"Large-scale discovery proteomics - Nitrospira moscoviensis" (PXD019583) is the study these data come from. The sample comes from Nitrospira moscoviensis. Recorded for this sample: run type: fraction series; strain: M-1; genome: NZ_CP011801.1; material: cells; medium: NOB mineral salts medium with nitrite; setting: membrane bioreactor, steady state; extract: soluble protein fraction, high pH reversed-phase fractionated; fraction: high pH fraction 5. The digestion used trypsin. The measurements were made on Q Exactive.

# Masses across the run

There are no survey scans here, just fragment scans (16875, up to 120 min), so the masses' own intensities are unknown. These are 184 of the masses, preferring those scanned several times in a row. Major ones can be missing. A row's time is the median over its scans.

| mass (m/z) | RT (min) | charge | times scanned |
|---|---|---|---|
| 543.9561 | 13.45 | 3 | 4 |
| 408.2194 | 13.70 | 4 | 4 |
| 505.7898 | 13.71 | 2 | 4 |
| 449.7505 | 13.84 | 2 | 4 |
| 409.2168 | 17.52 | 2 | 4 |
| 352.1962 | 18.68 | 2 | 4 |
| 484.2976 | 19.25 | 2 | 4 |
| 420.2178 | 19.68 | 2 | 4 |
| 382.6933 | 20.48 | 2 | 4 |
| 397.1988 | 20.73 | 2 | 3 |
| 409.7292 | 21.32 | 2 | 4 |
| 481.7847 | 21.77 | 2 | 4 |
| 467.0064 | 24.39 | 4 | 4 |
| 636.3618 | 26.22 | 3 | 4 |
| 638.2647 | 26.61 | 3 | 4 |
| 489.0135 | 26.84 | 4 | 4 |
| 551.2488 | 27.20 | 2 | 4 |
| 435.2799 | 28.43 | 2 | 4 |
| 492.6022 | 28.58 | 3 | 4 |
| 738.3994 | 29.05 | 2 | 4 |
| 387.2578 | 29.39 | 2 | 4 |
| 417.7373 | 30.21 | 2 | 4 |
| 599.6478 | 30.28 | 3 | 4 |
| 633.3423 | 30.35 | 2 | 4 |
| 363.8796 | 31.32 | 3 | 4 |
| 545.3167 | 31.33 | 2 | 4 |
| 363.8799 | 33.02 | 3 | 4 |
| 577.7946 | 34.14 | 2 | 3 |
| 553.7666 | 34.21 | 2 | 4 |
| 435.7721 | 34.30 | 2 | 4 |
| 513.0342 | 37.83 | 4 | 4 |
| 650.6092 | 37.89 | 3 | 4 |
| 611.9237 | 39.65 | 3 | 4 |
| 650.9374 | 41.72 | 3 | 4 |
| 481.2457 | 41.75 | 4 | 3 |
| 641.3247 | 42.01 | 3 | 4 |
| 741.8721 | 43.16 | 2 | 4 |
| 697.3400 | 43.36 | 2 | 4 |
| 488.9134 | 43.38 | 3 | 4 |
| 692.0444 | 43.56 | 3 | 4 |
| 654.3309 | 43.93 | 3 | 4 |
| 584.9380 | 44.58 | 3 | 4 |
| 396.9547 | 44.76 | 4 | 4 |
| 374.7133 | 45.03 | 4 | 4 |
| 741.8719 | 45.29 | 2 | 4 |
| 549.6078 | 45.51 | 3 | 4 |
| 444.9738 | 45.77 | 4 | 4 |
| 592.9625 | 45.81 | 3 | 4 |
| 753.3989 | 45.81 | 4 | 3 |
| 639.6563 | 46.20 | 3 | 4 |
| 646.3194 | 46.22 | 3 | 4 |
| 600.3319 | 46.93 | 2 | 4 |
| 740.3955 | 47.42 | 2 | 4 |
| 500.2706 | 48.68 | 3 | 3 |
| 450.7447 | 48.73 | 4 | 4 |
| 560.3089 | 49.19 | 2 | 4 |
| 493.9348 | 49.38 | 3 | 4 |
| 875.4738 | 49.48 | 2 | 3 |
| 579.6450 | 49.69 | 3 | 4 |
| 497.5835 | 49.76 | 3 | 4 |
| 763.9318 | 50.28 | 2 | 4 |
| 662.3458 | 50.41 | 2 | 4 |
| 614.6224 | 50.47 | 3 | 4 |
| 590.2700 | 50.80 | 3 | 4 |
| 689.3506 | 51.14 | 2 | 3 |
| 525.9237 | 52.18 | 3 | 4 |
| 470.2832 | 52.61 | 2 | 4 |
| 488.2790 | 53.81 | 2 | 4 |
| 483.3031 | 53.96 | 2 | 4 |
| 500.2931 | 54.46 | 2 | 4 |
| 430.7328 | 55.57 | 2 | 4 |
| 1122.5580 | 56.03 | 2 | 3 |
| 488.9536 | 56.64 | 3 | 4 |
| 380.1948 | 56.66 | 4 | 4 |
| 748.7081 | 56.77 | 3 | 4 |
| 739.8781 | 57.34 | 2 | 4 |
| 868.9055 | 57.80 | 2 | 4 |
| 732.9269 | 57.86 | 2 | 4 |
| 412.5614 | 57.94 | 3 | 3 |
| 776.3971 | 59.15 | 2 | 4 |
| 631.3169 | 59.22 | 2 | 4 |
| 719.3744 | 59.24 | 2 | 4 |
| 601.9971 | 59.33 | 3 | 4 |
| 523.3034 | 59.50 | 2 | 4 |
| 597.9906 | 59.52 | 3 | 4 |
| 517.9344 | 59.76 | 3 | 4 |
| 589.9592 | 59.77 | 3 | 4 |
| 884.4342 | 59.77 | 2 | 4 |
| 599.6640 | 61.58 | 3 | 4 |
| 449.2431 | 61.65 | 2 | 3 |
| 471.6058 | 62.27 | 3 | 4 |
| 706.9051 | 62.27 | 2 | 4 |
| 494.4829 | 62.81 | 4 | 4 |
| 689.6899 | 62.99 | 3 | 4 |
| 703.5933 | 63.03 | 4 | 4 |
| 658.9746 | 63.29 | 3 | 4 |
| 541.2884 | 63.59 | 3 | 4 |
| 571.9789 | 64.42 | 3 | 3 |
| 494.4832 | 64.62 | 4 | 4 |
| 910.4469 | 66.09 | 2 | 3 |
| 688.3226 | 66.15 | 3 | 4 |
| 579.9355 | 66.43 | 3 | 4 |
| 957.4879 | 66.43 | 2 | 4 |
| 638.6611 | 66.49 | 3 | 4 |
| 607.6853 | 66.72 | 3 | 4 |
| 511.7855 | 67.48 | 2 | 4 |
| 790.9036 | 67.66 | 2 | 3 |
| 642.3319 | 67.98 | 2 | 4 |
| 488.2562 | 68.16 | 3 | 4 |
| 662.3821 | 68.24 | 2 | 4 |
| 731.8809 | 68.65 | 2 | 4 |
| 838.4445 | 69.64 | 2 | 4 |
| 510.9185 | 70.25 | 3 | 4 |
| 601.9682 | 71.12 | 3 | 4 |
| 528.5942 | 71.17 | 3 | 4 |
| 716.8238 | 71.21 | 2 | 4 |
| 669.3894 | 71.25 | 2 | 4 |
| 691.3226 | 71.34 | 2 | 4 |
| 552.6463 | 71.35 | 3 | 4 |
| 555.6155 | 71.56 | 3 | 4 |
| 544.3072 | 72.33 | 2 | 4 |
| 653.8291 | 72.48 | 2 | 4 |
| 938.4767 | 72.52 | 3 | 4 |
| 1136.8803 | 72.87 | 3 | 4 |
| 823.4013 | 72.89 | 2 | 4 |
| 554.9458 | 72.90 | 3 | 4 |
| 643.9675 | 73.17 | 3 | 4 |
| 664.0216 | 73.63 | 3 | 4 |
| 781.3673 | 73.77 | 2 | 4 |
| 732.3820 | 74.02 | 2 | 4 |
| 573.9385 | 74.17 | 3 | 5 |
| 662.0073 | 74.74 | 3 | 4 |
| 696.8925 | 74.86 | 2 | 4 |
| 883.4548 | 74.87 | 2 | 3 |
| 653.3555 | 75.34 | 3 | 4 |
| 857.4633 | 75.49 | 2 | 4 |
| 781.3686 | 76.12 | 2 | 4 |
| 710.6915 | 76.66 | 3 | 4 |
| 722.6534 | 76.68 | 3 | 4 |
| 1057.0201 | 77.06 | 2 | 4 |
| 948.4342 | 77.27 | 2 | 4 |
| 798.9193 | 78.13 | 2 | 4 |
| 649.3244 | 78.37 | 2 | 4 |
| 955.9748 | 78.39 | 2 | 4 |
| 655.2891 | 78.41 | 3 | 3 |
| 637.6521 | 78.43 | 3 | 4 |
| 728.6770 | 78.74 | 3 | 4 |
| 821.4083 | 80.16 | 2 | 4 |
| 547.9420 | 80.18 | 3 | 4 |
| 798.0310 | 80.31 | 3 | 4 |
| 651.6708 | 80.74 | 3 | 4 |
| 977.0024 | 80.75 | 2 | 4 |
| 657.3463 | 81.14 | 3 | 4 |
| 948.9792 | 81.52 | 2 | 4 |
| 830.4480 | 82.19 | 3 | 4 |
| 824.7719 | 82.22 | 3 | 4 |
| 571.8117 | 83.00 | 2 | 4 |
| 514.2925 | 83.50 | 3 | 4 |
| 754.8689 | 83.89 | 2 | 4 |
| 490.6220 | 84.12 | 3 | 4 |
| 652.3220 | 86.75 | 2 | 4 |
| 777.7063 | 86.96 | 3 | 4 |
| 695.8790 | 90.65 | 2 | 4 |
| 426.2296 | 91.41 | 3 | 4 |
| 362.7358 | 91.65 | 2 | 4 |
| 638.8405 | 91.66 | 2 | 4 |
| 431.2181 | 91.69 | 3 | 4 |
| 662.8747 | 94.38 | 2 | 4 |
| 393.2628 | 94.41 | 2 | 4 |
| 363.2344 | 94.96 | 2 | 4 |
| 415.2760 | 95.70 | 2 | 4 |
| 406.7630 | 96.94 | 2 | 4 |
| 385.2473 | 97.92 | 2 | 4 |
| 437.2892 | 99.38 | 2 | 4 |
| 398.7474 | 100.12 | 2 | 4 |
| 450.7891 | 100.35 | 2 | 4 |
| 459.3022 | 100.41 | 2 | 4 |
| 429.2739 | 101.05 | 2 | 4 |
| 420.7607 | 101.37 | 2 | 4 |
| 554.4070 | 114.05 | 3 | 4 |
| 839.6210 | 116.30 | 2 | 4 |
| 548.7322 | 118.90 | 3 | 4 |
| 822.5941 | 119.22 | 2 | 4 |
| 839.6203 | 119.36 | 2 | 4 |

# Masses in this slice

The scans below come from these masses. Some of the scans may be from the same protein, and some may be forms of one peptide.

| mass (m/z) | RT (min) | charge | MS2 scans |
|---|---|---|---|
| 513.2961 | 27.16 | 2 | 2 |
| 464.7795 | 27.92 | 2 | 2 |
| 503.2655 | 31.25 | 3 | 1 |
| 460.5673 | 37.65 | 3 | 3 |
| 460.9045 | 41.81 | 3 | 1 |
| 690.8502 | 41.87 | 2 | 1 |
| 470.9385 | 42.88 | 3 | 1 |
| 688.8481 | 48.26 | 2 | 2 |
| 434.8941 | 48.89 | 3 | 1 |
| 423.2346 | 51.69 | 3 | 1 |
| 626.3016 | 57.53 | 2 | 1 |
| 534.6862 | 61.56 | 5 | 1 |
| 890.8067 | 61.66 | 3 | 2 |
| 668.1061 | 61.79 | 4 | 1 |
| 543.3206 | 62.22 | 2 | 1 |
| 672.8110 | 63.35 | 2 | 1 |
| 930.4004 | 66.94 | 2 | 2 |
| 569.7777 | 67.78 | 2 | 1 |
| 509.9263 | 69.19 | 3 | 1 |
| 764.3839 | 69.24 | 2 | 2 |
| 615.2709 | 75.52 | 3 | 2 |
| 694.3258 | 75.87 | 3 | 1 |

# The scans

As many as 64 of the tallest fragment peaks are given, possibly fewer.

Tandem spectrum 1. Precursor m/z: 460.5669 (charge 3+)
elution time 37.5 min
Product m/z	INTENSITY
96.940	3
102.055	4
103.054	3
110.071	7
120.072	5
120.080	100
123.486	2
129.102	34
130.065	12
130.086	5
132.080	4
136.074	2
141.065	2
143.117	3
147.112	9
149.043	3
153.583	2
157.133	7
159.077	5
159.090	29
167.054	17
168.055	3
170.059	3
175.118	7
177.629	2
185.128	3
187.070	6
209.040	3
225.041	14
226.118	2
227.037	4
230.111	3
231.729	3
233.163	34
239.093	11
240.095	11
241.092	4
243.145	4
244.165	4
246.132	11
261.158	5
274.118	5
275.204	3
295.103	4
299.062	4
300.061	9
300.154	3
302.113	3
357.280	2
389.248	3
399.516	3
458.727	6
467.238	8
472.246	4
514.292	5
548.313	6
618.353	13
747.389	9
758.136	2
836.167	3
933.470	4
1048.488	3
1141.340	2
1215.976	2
Best hit: FLADWETQNKK, very high, 99%
Explained peaks:
* 102.055 = Imm-E
* 120.080 = Imm-F
* 129.102 = y1-H2O
* 130.086 = y1-NH3
* 147.112 = y1
* 157.133 = LA-CO internal
* 159.090 = Imm-W
* 185.128 = LA internal
* 187.070 = AD internal
* 230.111 = TQ internal
* 233.163 = a2
* 243.145 = b2-H2O
* 261.158 = b2
* 274.118 = DW-CO internal
* 275.204 = y2
* 300.154 = LAD internal
* 302.113 = DW internal
* 389.248 = y3
* 458.727 = y7-NH3²⁺
* 467.238 = y7²⁺
* 472.246 = TQNK internal
* 618.353 = y5
* 747.389 = y6
* 933.470 = y7
* 1048.488 = y8

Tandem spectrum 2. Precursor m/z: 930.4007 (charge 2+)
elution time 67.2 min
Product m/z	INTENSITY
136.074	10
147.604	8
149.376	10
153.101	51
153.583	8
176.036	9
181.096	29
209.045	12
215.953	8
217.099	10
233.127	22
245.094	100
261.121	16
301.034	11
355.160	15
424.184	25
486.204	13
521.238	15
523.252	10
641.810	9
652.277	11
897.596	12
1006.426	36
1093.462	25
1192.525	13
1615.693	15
Best hit: PM(ox)PYYVSPEQMMQDK, high, 90%
Explained peaks:
* 136.074 = Imm-Y
* 181.096 = b2-CH4SO
* 217.099 = a2
* 233.127 = PY-CO internal
* 245.094 = b2
* 261.121 = PY internal
* 355.160 = PEQ internal
* 424.184 = PYY internal
* 521.238 = y4
* 523.252 = PYYV internal
* 652.277 = y5
* 1006.426 = y8
* 1093.462 = y9
* 1192.525 = y10
* 1615.693 = y13

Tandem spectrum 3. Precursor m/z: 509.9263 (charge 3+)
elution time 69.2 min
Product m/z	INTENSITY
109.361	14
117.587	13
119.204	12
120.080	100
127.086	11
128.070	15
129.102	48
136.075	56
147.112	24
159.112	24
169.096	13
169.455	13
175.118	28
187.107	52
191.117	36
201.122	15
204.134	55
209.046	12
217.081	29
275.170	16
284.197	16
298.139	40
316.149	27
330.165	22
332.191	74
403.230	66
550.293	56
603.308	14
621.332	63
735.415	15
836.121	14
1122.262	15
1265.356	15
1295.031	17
Best hit: VSEIYDSIAFAGAGK, very high, 99%
Explained peaks:
* 120.080 = Imm-F
* 129.102 = y1-H2O
* 136.075 = Imm-Y
* 147.112 = y1
* 159.112 = a2
* 169.096 = b2-H2O
* 187.107 = b2
* 201.122 = SI internal
* 204.134 = y2
* 217.081 = SE internal
* 275.170 = y3
* 298.139 = b3-H2O
* 316.149 = b3
* 330.165 = SEI internal
* 332.191 = y4
* 403.230 = y5
* 550.293 = y6
* 621.332 = y7

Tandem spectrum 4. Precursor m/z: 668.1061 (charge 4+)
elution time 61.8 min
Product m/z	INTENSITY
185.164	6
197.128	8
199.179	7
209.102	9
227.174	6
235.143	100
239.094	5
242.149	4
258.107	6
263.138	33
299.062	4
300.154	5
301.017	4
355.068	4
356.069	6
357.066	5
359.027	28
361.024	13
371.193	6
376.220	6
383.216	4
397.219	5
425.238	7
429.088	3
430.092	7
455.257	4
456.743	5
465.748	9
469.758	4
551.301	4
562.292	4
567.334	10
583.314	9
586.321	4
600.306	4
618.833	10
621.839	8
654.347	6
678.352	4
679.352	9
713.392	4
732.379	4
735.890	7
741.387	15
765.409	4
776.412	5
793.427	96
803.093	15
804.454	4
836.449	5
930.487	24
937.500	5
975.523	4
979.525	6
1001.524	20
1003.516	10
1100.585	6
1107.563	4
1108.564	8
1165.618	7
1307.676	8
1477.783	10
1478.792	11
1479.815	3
Best hit: YVLVDREQPVLDAAVAHPELAAHR, very high, 99%
Explained peaks:
* 197.128 = PV internal
* 209.102 = AH internal
* 235.143 = a2
* 242.149 = AAV internal
* 258.107 = EQ internal
* 263.138 = b2
* 300.154 = LDA internal
* 371.193 = LDAA internal
* 376.220 = b3
* 383.216 = y3
* 397.219 = y7²⁺
* 425.238 = PVLD internal
* 456.743 = y8-H2O²⁺
* 465.748 = y8²⁺
* 567.334 = y5
* 586.321 = y11²⁺
* 621.839 = y12²⁺
* 679.352 = y13²⁺
* 732.379 = y20³⁺
* 735.890 = y14²⁺
* 741.387 = b13-NH3²⁺
* 765.409 = y21³⁺
* 776.412 = y7-NH3
* 793.427 = y7
* 803.093 = y22³⁺
* 930.487 = y8
* 975.523 = a8
* 1001.524 = y9
* 1003.516 = b8
* 1100.585 = b9

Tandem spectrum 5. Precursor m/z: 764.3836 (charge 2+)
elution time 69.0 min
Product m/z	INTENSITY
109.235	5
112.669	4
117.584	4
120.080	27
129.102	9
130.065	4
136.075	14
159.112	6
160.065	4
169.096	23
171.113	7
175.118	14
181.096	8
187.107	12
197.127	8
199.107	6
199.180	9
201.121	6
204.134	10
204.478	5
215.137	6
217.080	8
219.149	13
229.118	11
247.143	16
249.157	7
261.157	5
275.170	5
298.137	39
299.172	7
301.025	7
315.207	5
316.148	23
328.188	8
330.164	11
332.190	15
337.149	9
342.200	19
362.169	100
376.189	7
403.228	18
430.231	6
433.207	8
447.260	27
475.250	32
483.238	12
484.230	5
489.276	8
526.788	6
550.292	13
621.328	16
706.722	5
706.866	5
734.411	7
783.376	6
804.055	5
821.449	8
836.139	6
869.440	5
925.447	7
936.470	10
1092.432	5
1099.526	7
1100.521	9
The same neutral mass as scan 3, in a different charge state and at about the same time. The peaks in common include that scan's b2, b3, y2, y3, y4, y5, y6 and y7.
Best hit: VSEIYDSIAFAGAGK, very high, 99%
Explained peaks:
* 120.080 = Imm-F
* 129.102 = y1-H2O
* 136.075 = Imm-Y
* 159.112 = a2
* 169.096 = b2-H2O
* 187.107 = b2
* 204.134 = y2
* 275.170 = y3
* 298.137 = b3-H2O
* 316.148 = b3
* 330.164 = SEI internal
* 332.190 = y4
* 403.228 = y5
* 550.292 = y6
* 621.328 = y7
* 734.411 = y8
* 821.449 = y9
* 936.470 = y10
* 1099.526 = y11
* 1100.521 = y11 iso1

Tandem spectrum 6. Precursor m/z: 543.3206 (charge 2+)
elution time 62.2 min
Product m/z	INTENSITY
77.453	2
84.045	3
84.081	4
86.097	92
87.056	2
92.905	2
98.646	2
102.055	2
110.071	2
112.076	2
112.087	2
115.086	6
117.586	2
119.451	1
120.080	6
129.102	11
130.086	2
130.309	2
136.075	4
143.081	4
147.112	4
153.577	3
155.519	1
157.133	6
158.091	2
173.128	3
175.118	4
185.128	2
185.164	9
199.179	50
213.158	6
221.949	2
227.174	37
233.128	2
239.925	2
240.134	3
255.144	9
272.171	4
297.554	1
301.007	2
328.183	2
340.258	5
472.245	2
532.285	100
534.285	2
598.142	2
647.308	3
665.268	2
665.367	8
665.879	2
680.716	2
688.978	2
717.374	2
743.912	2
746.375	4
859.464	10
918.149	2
Best hit: LLLVDPYPR, very high, 99%
Explained peaks:
* 86.097 = Imm-L/I
* 112.087 = Imm-R-NH3
* 136.075 = Imm-Y
* 158.091 = y1-NH3
* 175.118 = y1
* 185.164 = LV-CO internal
* 199.179 = a2
* 213.158 = LV internal
* 227.174 = b2
* 255.144 = y2-NH3
* 272.171 = y2
* 328.183 = LVD internal
* 340.258 = b3
* 532.285 = y4
* 647.308 = y5
* 746.375 = y6
* 859.464 = y7

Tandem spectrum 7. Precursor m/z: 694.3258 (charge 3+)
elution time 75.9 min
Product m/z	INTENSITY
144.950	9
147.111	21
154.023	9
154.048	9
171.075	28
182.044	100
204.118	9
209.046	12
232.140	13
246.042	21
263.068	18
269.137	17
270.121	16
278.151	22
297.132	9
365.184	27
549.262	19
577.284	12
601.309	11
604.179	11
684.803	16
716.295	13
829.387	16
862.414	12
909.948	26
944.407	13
Best hit: DM(ox)PAEERETLNGMLLSMK, low, 60%
Explained peaks:
* 147.111 = y1
* 263.068 = b2
* 278.151 = y2
* 365.184 = y3
* 909.948 = y16²⁺

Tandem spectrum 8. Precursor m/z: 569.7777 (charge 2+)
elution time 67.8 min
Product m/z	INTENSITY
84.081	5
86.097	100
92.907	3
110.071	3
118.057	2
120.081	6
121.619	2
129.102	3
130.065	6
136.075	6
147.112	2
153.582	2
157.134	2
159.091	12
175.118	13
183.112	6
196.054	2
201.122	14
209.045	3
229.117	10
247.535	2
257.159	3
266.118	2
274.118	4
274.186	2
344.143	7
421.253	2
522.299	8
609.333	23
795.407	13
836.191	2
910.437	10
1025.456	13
Best hit: IDDWSTFVR, very high, 99%
Explained peaks:
* 86.097 = Imm-L/I
* 120.081 = Imm-F
* 159.091 = Imm-W
* 175.118 = y1
* 201.122 = a2
* 229.117 = b2
* 257.159 = y2-NH3
* 274.118 = WS internal
* 274.186 = y2
* 344.143 = b3
* 421.253 = y3
* 522.299 = y4
* 609.333 = y5
* 795.407 = y6
* 910.437 = y7
* 1025.456 = y8

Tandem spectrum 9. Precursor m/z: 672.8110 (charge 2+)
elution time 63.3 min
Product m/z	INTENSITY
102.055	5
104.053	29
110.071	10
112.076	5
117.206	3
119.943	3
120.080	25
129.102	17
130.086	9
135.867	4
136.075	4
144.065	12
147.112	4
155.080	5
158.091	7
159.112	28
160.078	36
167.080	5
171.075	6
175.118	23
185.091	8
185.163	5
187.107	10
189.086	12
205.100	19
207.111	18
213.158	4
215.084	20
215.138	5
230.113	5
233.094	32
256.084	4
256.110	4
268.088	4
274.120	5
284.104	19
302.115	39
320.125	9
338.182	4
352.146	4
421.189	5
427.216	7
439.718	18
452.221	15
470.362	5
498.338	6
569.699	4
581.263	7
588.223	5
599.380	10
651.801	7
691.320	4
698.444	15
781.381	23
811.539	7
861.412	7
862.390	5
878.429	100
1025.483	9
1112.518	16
Best hit: MTSFPSLENYR, very high, 99%
Explained peaks:
* 102.055 = Imm-E
* 104.053 = Imm-M
* 120.080 = Imm-F
* 136.075 = Imm-Y
* 158.091 = y1-NH3
* 167.080 = PS-H2O internal
* 171.075 = TS-H2O internal
* 175.118 = y1
* 185.091 = PS internal
* 189.086 = TS internal
* 205.100 = a2
* 215.084 = b2-H2O
* 233.094 = b2
* 302.115 = b3-H2O
* 320.125 = b3
* 338.182 = y2
* 427.216 = PSLE internal
* 439.718 = y7²⁺
* 452.221 = y3
* 581.263 = y4
* 781.381 = y6
* 878.429 = y7
* 1112.518 = y9

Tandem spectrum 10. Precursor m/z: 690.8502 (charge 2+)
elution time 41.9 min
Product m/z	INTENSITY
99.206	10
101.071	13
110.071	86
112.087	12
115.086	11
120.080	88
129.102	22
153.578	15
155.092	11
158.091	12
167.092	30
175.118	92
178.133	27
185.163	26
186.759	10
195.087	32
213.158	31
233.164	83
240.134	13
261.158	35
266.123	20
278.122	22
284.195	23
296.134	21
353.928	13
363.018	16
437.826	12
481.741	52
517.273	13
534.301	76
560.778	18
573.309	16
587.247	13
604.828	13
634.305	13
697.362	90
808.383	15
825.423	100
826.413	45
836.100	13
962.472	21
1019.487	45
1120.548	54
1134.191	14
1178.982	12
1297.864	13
Best hit: LFTGHQYPYVR, very high, 99%
Explained peaks:
* 101.071 = Imm-Q
* 110.071 = Imm-H
* 112.087 = Imm-R-NH3
* 120.080 = Imm-F
* 158.091 = y1-NH3
* 167.092 = GH-CO internal
* 175.118 = y1
* 195.087 = GH internal
* 233.164 = a2
* 261.158 = b2
* 266.123 = HQ internal
* 278.122 = TGH-H2O internal
* 296.134 = TGH internal
* 481.741 = y7²⁺
* 517.273 = y4-NH3
* 534.301 = y4
* 560.778 = y9²⁺
* 634.305 = y10²⁺
* 697.362 = y5
* 808.383 = y6-NH3
* 825.423 = y6
* 962.472 = y7
* 1019.487 = y8
* 1120.548 = y9

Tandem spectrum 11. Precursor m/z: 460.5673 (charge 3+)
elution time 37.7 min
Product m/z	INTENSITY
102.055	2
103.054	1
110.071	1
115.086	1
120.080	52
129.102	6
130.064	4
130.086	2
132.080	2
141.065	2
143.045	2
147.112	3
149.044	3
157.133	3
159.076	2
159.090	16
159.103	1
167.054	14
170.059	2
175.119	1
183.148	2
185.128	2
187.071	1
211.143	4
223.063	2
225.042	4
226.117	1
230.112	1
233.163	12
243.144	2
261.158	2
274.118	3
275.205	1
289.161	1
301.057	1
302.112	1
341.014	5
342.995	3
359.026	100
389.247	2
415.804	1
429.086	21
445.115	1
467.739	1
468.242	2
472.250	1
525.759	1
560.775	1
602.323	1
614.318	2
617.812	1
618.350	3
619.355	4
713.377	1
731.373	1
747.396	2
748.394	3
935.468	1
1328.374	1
Same precursor as scan 1 and at about the same time. Shared peaks include scan 1's b2, y1, y2, y3, y5 and y6.
Best hit: FLADWETQNKK, very high, 99%
Explained peaks:
* 102.055 = Imm-E
* 120.080 = Imm-F
* 129.102 = y1-H2O
* 130.086 = y1-NH3
* 147.112 = y1
* 159.090 = Imm-W
* 233.163 = a2
* 243.144 = b2-H2O
* 261.158 = b2
* 275.205 = y2
* 389.247 = y3
* 472.250 = TQNK internal
* 618.350 = y5
* 747.396 = y6

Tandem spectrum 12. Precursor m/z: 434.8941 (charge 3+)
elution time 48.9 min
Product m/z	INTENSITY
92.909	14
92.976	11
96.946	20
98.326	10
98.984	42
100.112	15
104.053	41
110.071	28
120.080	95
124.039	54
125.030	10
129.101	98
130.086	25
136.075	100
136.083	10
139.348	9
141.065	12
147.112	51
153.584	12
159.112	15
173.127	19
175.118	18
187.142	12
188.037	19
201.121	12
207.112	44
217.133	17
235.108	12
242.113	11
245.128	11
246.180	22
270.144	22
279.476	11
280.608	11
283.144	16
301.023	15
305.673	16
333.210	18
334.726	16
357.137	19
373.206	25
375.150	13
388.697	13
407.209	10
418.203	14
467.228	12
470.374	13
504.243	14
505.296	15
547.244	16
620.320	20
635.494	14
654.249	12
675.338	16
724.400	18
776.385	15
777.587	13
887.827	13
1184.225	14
Best hit: MKFYLDTASVK, very high, 99%
Explained peaks:
* 104.053 = Imm-M
* 120.080 = Imm-F
* 129.101 = y1-H2O
* 130.086 = y1-NH3
* 136.075 = Imm-Y
* 147.112 = y1
* 246.180 = y2
* 333.210 = y3
* 375.150 = DTAS internal
* 407.209 = b3
* 505.296 = y5
* 620.320 = y6
Looks chimeric with: FKAEIYVLTKEEGGR/4 at m/z 435.74, with y1 175.118, y4 418.203, y5 547.244, y6 675.338, y7 776.385

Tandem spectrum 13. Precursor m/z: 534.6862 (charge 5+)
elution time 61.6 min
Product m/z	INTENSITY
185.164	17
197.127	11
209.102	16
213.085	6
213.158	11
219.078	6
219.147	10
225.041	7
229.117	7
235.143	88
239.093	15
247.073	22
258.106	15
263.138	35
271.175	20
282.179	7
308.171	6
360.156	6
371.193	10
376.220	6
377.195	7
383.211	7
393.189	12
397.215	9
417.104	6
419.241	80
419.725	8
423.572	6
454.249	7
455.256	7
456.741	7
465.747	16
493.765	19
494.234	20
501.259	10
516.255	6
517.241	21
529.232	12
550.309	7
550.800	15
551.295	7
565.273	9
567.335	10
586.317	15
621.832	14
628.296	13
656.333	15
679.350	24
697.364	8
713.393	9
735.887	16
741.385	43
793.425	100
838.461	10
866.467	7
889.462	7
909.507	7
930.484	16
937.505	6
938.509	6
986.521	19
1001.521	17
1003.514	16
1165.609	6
Same neutral mass as scan 4, in a different charge state and at about the same time. Recurring here: that scan's y7²⁺, y8, y8²⁺, y9, y11²⁺, y12²⁺, y13²⁺ and y14²⁺.
Best hit: YVLVDREQPVLDAAVAHPELAAHR, very high, 99%
Explained peaks:
* 185.164 = VL-CO internal
* 197.127 = PV internal
* 209.102 = AH internal
* 213.158 = VL internal
* 229.117 = LD internal
* 235.143 = a2
* 258.106 = EQ internal
* 263.138 = b2
* 308.171 = VAH internal
* 371.193 = LDAA internal
* 376.220 = b3
* 383.211 = y3
* 397.215 = y7²⁺
* 454.249 = y4
* 456.741 = y8-H2O²⁺
* 465.747 = y8²⁺
* 501.259 = y9²⁺
* 529.232 = DREQ internal
* 550.309 = y5-NH3
* 550.800 = y10²⁺
* 567.335 = y5
* 586.317 = y11²⁺
* 621.832 = y12²⁺
* 679.350 = y13²⁺
* 735.887 = y14²⁺
* 741.385 = b13-NH3²⁺
* 793.425 = y7
* 889.462 = y17-NH3²⁺
* 930.484 = y8
* 1001.521 = y9
* 1003.514 = b8

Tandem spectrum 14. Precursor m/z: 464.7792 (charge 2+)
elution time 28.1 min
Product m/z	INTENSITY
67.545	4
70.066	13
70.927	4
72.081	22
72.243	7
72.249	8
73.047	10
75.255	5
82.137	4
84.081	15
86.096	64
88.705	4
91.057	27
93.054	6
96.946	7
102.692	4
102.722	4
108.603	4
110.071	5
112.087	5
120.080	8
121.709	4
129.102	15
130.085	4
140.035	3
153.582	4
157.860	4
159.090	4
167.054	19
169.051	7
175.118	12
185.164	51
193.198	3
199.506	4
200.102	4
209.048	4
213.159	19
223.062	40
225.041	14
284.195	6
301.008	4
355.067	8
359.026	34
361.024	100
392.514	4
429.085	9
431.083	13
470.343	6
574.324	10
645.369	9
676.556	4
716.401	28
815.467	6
Best hit: IVAAGALSAR, very high, 99%
Explained peaks:
* 72.081 = Imm-V
* 86.096 = Imm-L/I
* 112.087 = Imm-R-NH3
* 175.118 = y1
* 185.164 = a2
* 200.102 = AAG internal
* 213.159 = b2
* 284.195 = b3
* 574.324 = y6
* 645.369 = y7
* 716.401 = y8
* 815.467 = y9

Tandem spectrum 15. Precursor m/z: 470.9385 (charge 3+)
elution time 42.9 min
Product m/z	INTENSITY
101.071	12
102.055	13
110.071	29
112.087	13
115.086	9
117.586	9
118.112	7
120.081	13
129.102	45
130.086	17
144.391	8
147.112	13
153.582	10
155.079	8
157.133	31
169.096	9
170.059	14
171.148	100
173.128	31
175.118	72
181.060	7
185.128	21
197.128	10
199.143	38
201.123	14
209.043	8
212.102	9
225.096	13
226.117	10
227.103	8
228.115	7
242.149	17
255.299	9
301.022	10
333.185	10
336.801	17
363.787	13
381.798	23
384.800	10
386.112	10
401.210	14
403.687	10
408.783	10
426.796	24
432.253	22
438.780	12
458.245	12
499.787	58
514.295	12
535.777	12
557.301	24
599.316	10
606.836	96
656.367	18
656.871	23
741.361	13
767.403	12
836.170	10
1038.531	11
Best hit: VVVDTLNRLPER, very high, 99%
Explained peaks:
* 102.055 = Imm-E
* 112.087 = Imm-R-NH3
* 171.148 = a2
* 175.118 = y1
* 199.143 = b2
* 401.210 = y3
* 499.787 = y8²⁺
* 514.295 = y4
* 557.301 = y9²⁺
* 606.836 = y10²⁺
* 656.367 = y11²⁺
* 656.871 = y11²⁺ iso1
* 767.403 = y6-NH3

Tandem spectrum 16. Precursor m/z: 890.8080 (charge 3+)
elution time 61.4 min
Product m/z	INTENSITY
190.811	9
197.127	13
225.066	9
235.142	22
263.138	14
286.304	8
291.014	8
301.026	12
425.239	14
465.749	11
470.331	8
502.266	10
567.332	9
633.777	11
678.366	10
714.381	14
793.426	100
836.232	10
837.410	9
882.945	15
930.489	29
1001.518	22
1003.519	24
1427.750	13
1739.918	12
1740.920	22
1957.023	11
Best hit: YVLVDREQPVLDAAVAHPELAAHR selected as M+1, high, 90%
Explained peaks:
* 197.127 = PV internal
* 235.142 = a2
* 263.138 = b2
* 425.239 = PVLD internal
* 465.749 = y8²⁺
* 502.266 = b8²⁺
* 567.332 = y5
* 678.366 = y6-H2O
* 714.381 = b12²⁺
* 793.426 = y7
* 930.489 = y8
* 1001.518 = y9
* 1003.519 = b8
* 1427.750 = b12
* 1739.918 = b16
* 1740.920 = b16 iso1
* 1957.023 = b18-NH3

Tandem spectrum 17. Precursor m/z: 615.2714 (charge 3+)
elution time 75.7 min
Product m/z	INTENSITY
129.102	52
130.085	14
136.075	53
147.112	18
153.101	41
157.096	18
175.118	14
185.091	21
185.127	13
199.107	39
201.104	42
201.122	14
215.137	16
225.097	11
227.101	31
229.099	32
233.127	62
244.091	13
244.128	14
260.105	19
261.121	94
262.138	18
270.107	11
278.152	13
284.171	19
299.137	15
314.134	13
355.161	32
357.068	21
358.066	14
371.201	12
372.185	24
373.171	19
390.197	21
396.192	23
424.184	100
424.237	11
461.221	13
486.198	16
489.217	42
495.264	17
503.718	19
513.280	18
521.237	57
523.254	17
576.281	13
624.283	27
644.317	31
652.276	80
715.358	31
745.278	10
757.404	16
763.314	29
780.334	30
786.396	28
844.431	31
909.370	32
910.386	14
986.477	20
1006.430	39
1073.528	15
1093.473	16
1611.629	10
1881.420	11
Relative to scan 2, the neutral mass is about 15.99 Da lighter. Shared peaks include that scan's y4, y8 and y9. Moved by the same mass: that scan's b2 to 229.099.
Best hit: PMPYYVSPEQMMQDK, very high, 99%
Explained peaks:
* 129.102 = y1-H2O
* 130.085 = y1-NH3
* 136.075 = Imm-Y
* 147.112 = y1
* 157.096 = SP-CO internal
* 185.091 = SP internal
* 199.107 = PE-CO internal
* 201.104 = a2
* 227.101 = PE internal
* 229.099 = b2
* 244.091 = QD internal
* 244.128 = y2-H2O
* 260.105 = QM internal
* 261.121 = y4²⁺
* 262.138 = y2
* 314.134 = SPE internal
* 355.161 = PEQ internal
* 372.185 = y3-H2O
* 373.171 = y3-NH3
* 390.197 = y3
* 424.184 = PYY internal
* 461.221 = a4
* 486.198 = PEQM internal
* 489.217 = b4
* 503.718 = y8²⁺
* 521.237 = y4
* 523.254 = PYYV internal
* 624.283 = a5
* 652.276 = b5
* 763.314 = y6-NH3
* 780.334 = y6
* 909.370 = y7
* 1006.430 = y8
* 1093.473 = y9

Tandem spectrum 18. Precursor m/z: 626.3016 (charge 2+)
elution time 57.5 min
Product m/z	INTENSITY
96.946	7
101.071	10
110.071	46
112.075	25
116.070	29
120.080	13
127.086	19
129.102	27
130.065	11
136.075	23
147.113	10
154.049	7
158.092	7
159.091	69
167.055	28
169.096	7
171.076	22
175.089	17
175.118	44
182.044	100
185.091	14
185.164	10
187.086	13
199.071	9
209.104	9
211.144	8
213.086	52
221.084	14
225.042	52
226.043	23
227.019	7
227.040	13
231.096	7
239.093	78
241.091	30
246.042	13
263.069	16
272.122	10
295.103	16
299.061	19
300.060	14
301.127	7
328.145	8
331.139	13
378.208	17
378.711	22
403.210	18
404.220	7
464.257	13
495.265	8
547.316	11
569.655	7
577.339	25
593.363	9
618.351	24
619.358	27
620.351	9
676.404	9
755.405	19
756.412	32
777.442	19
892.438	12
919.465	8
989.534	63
Best hit: DM(ox)PDTVLFAAR, high, 90%
Explained peaks:
* 120.080 = Imm-F
* 158.092 = y1-NH3
* 175.118 = y1
* 199.071 = b2-CH4SO
* 263.069 = b2
* 464.257 = y4
* 495.265 = y9²⁺
* 577.339 = y5
* 676.404 = y6
* 777.442 = y7
* 989.534 = y9

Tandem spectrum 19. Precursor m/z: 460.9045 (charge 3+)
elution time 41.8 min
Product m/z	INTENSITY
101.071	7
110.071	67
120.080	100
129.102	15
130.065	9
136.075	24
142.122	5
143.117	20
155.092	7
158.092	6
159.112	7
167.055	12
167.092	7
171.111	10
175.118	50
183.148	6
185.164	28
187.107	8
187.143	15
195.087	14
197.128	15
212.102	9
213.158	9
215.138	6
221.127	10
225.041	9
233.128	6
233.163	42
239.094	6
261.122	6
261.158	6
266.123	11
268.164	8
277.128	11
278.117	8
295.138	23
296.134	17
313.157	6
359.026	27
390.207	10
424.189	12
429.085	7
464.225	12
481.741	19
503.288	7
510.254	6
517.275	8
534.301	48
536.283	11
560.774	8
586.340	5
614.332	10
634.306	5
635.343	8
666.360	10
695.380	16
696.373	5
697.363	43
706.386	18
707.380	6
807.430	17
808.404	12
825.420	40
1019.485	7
The same neutral mass as scan 10, in a different charge state and at about the same time. Shared peaks include that scan's b2, y1, y4, y5, y6, y7²⁺, y9²⁺ and y10²⁺.
Best hit: LFTGHQYPYVR, very high, 99%
Explained peaks:
* 101.071 = Imm-Q
* 110.071 = Imm-H
* 120.080 = Imm-F
* 136.075 = Imm-Y
* 158.092 = y1-NH3
* 167.092 = GH-CO internal
* 175.118 = y1
* 195.087 = GH internal
* 233.128 = YP-CO internal
* 233.163 = a2
* 261.122 = YP internal
* 261.158 = b2
* 266.123 = HQ internal
* 296.134 = TGH internal
* 424.189 = TGHQ internal
* 481.741 = y7²⁺
* 510.254 = y8²⁺
* 517.275 = y4-NH3
* 534.301 = y4
* 560.774 = y9²⁺
* 634.306 = y10²⁺
* 697.363 = y5
* 825.420 = y6
Looks chimeric with: ITAVVFDR/2 at m/z 460.76, with b2 215.138, y4 536.283, y5 635.343, y6 706.386, y7 807.430

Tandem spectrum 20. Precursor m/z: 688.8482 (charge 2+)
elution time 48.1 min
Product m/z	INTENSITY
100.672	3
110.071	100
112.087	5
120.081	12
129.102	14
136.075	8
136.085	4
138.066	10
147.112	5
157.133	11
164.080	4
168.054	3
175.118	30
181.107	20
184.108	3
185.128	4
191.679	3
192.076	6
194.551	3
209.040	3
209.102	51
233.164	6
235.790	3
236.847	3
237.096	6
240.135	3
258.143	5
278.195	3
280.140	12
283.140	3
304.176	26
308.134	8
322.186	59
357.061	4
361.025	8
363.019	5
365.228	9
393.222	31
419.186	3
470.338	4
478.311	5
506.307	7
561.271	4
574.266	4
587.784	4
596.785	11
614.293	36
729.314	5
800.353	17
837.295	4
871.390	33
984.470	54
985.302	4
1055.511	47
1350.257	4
Best hit: LAHALAADYFER, very high, 99%
Explained peaks:
* 110.071 = Imm-H
* 112.087 = Imm-R-NH3
* 120.081 = Imm-F
* 136.075 = Imm-Y
* 157.133 = a2
* 175.118 = y1
* 181.107 = AH-CO internal
* 185.128 = b2
* 209.102 = AH internal
* 280.140 = AHA internal
* 304.176 = b3-H2O
* 322.186 = b3
* 365.228 = a4
* 393.222 = b4
* 478.311 = a5
* 506.307 = b5
* 587.784 = y10-H2O²⁺
* 596.785 = y10²⁺
* 614.293 = y4
* 729.314 = y5
* 800.353 = y6
* 871.390 = y7
* 984.470 = y8
* 1055.511 = y9

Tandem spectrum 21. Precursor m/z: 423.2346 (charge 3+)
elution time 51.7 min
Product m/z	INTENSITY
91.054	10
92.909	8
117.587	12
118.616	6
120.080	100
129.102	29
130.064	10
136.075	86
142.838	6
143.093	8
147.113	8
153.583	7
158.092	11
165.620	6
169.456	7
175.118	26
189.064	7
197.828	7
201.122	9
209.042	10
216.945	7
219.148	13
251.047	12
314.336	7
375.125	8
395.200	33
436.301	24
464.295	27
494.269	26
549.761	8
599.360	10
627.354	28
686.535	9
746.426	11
Best hit: RPPLYFVGYR, very high, 99%
Explained peaks:
* 120.080 = Imm-F
* 136.075 = Imm-Y
* 158.092 = y1-NH3
* 175.118 = y1
* 395.200 = y3
* 436.301 = a4
* 464.295 = b4
* 494.269 = y4
* 599.360 = a5
* 627.354 = b5

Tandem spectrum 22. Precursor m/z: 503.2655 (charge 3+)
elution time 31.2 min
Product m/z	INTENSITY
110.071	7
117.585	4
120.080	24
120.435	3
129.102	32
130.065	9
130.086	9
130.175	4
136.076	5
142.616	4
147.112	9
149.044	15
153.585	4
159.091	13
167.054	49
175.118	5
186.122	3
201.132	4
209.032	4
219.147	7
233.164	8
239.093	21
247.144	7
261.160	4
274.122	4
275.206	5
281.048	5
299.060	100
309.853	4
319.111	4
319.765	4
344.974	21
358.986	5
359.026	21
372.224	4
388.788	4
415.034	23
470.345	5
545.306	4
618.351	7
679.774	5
Relative to scan 11, the neutral mass is about 128.09 Da heavier. The peaks in common include scan 11's y1, y2 and y5.
Best hit: KFLADWETQNKK, high, 90%
Explained peaks:
* 120.080 = Imm-F
* 129.102 = y1-H2O
* 130.086 = y1-NH3
* 147.112 = y1
* 159.091 = Imm-W
* 186.122 = b3-H2O²⁺
* 275.206 = y2
* 372.224 = b3-NH3
* 618.351 = y5

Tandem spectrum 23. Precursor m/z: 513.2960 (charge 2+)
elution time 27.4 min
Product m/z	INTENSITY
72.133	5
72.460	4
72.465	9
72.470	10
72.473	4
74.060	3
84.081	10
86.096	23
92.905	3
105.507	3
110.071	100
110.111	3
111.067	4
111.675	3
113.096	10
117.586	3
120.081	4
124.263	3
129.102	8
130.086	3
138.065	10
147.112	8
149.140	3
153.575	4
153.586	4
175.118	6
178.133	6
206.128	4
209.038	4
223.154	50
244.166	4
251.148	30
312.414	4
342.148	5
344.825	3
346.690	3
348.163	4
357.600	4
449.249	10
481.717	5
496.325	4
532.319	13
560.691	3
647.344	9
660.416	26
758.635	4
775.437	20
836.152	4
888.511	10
Best hit: HLDFPLRK, high, 90%
Explained peaks:
* 84.081 = Imm-K-NH3
* 86.096 = Imm-L/I
* 110.071 = Imm-H
* 120.081 = Imm-F
* 129.102 = y1-H2O
* 130.086 = y1-NH3
* 147.112 = y1
* 223.154 = a2
* 251.148 = b2
* 348.163 = b3-H2O
* 496.325 = y4-NH3
* 660.416 = y5
* 775.437 = y6

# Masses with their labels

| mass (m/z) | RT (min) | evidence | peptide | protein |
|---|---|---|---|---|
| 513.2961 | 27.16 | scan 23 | HLDFPLRK | Uncharacterized protein (A0A0K2GIL4) |
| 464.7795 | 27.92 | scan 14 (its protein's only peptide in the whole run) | IVAAGALSAR | Tetratricopeptide repeat protein (A0A0K2GBB6) (rests on one peptide) |
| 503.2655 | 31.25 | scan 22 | KFLADWETQNKK | tal |
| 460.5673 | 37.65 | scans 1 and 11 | FLADWETQNKK | tal |
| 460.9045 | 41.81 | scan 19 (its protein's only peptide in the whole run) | LFTGHQYPYVR | Uncharacterized protein (A0A0K2GHQ1) (rests on one peptide) |
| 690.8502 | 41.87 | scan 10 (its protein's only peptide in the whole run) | LFTGHQYPYVR | Uncharacterized protein (A0A0K2GHQ1) (rests on one peptide) |
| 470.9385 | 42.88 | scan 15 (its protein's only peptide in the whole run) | VVVDTLNRLPER | Putative enzyme (A0A0K2GFN1) (rests on one peptide) |
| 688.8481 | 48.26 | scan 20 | LAHALAADYFER | Uncharacterized protein (A0A0K2GIL4) |
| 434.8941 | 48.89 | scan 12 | MKFYLDTASVK | tal |
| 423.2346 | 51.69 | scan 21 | RPPLYFVGYR | DUF4261 domain-containing protein (A0A0K2GIA8) |
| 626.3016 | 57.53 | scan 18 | DM(ox)PDTVLFAAR | DUF4261 domain-containing protein (A0A0K2GIA8) |
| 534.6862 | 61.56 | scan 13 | YVLVDREQPVLDAAVAHPELAAHR | Uncharacterized protein (A0A0K2GIL4) |
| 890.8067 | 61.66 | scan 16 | YVLVDREQPVLDAAVAHPELAAHR selected as M+1 | Uncharacterized protein (A0A0K2GIL4) |
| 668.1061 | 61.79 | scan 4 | YVLVDREQPVLDAAVAHPELAAHR | Uncharacterized protein (A0A0K2GIL4) |
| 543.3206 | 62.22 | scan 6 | LLLVDPYPR | Radical SAM (Modular protein) (A0A0K2G7C9) |
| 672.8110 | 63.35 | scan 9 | MTSFPSLENYR | Radical SAM (Modular protein) (A0A0K2G7C9) |
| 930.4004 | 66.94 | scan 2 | PM(ox)PYYVSPEQMMQDK | prcA |
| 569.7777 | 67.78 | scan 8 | IDDWSTFVR | Uncharacterized protein (A0A0K2GIL4) |
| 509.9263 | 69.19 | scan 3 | VSEIYDSIAFAGAGK | prcA |
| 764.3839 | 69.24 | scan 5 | VSEIYDSIAFAGAGK | prcA |
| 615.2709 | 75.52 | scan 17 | PMPYYVSPEQMMQDK | prcA |
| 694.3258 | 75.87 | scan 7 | DM(ox)PAEERETLNGMLLSMK (uncertain) | Uncharacterized protein (A0A0K2GIL4), if the peptide is right |

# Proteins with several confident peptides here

- Scans 1, 11, 12 and 22: 3 peptides of Probable transaldolase (tal, A0A0K2G788). These scans cover residues 1-11 and 204-215 of its 215 residues.
- Scans 2, 3, 5 and 17: 2 peptides of Proteasome subunit alpha (prcA, A0A0K2GH61). These scans cover residues 4-18 and 55-69 of its 231 residues.
- Scans 4, 8, 13, 16, 20 and 23: 4 peptides of Uncharacterized protein (NITMOv2_4428, A0A0K2GIL4). These scans cover residues 51-62, 127-150, 212-220 and 407-414 of its 486 residues. Scan 7 may belong here too.
- Scans 6 and 9: 2 peptides of Radical SAM (Modular protein) (NITMOv2_0404, A0A0K2G7C9). These scans cover residues 23-31 and 158-168 of its 637 residues.
- Scans 18 and 21: 2 peptides of DUF4261 domain-containing protein (NITMOv2_4327, A0A0K2GIA8). These scans cover residues 14-23 and 102-112 of its 249 residues.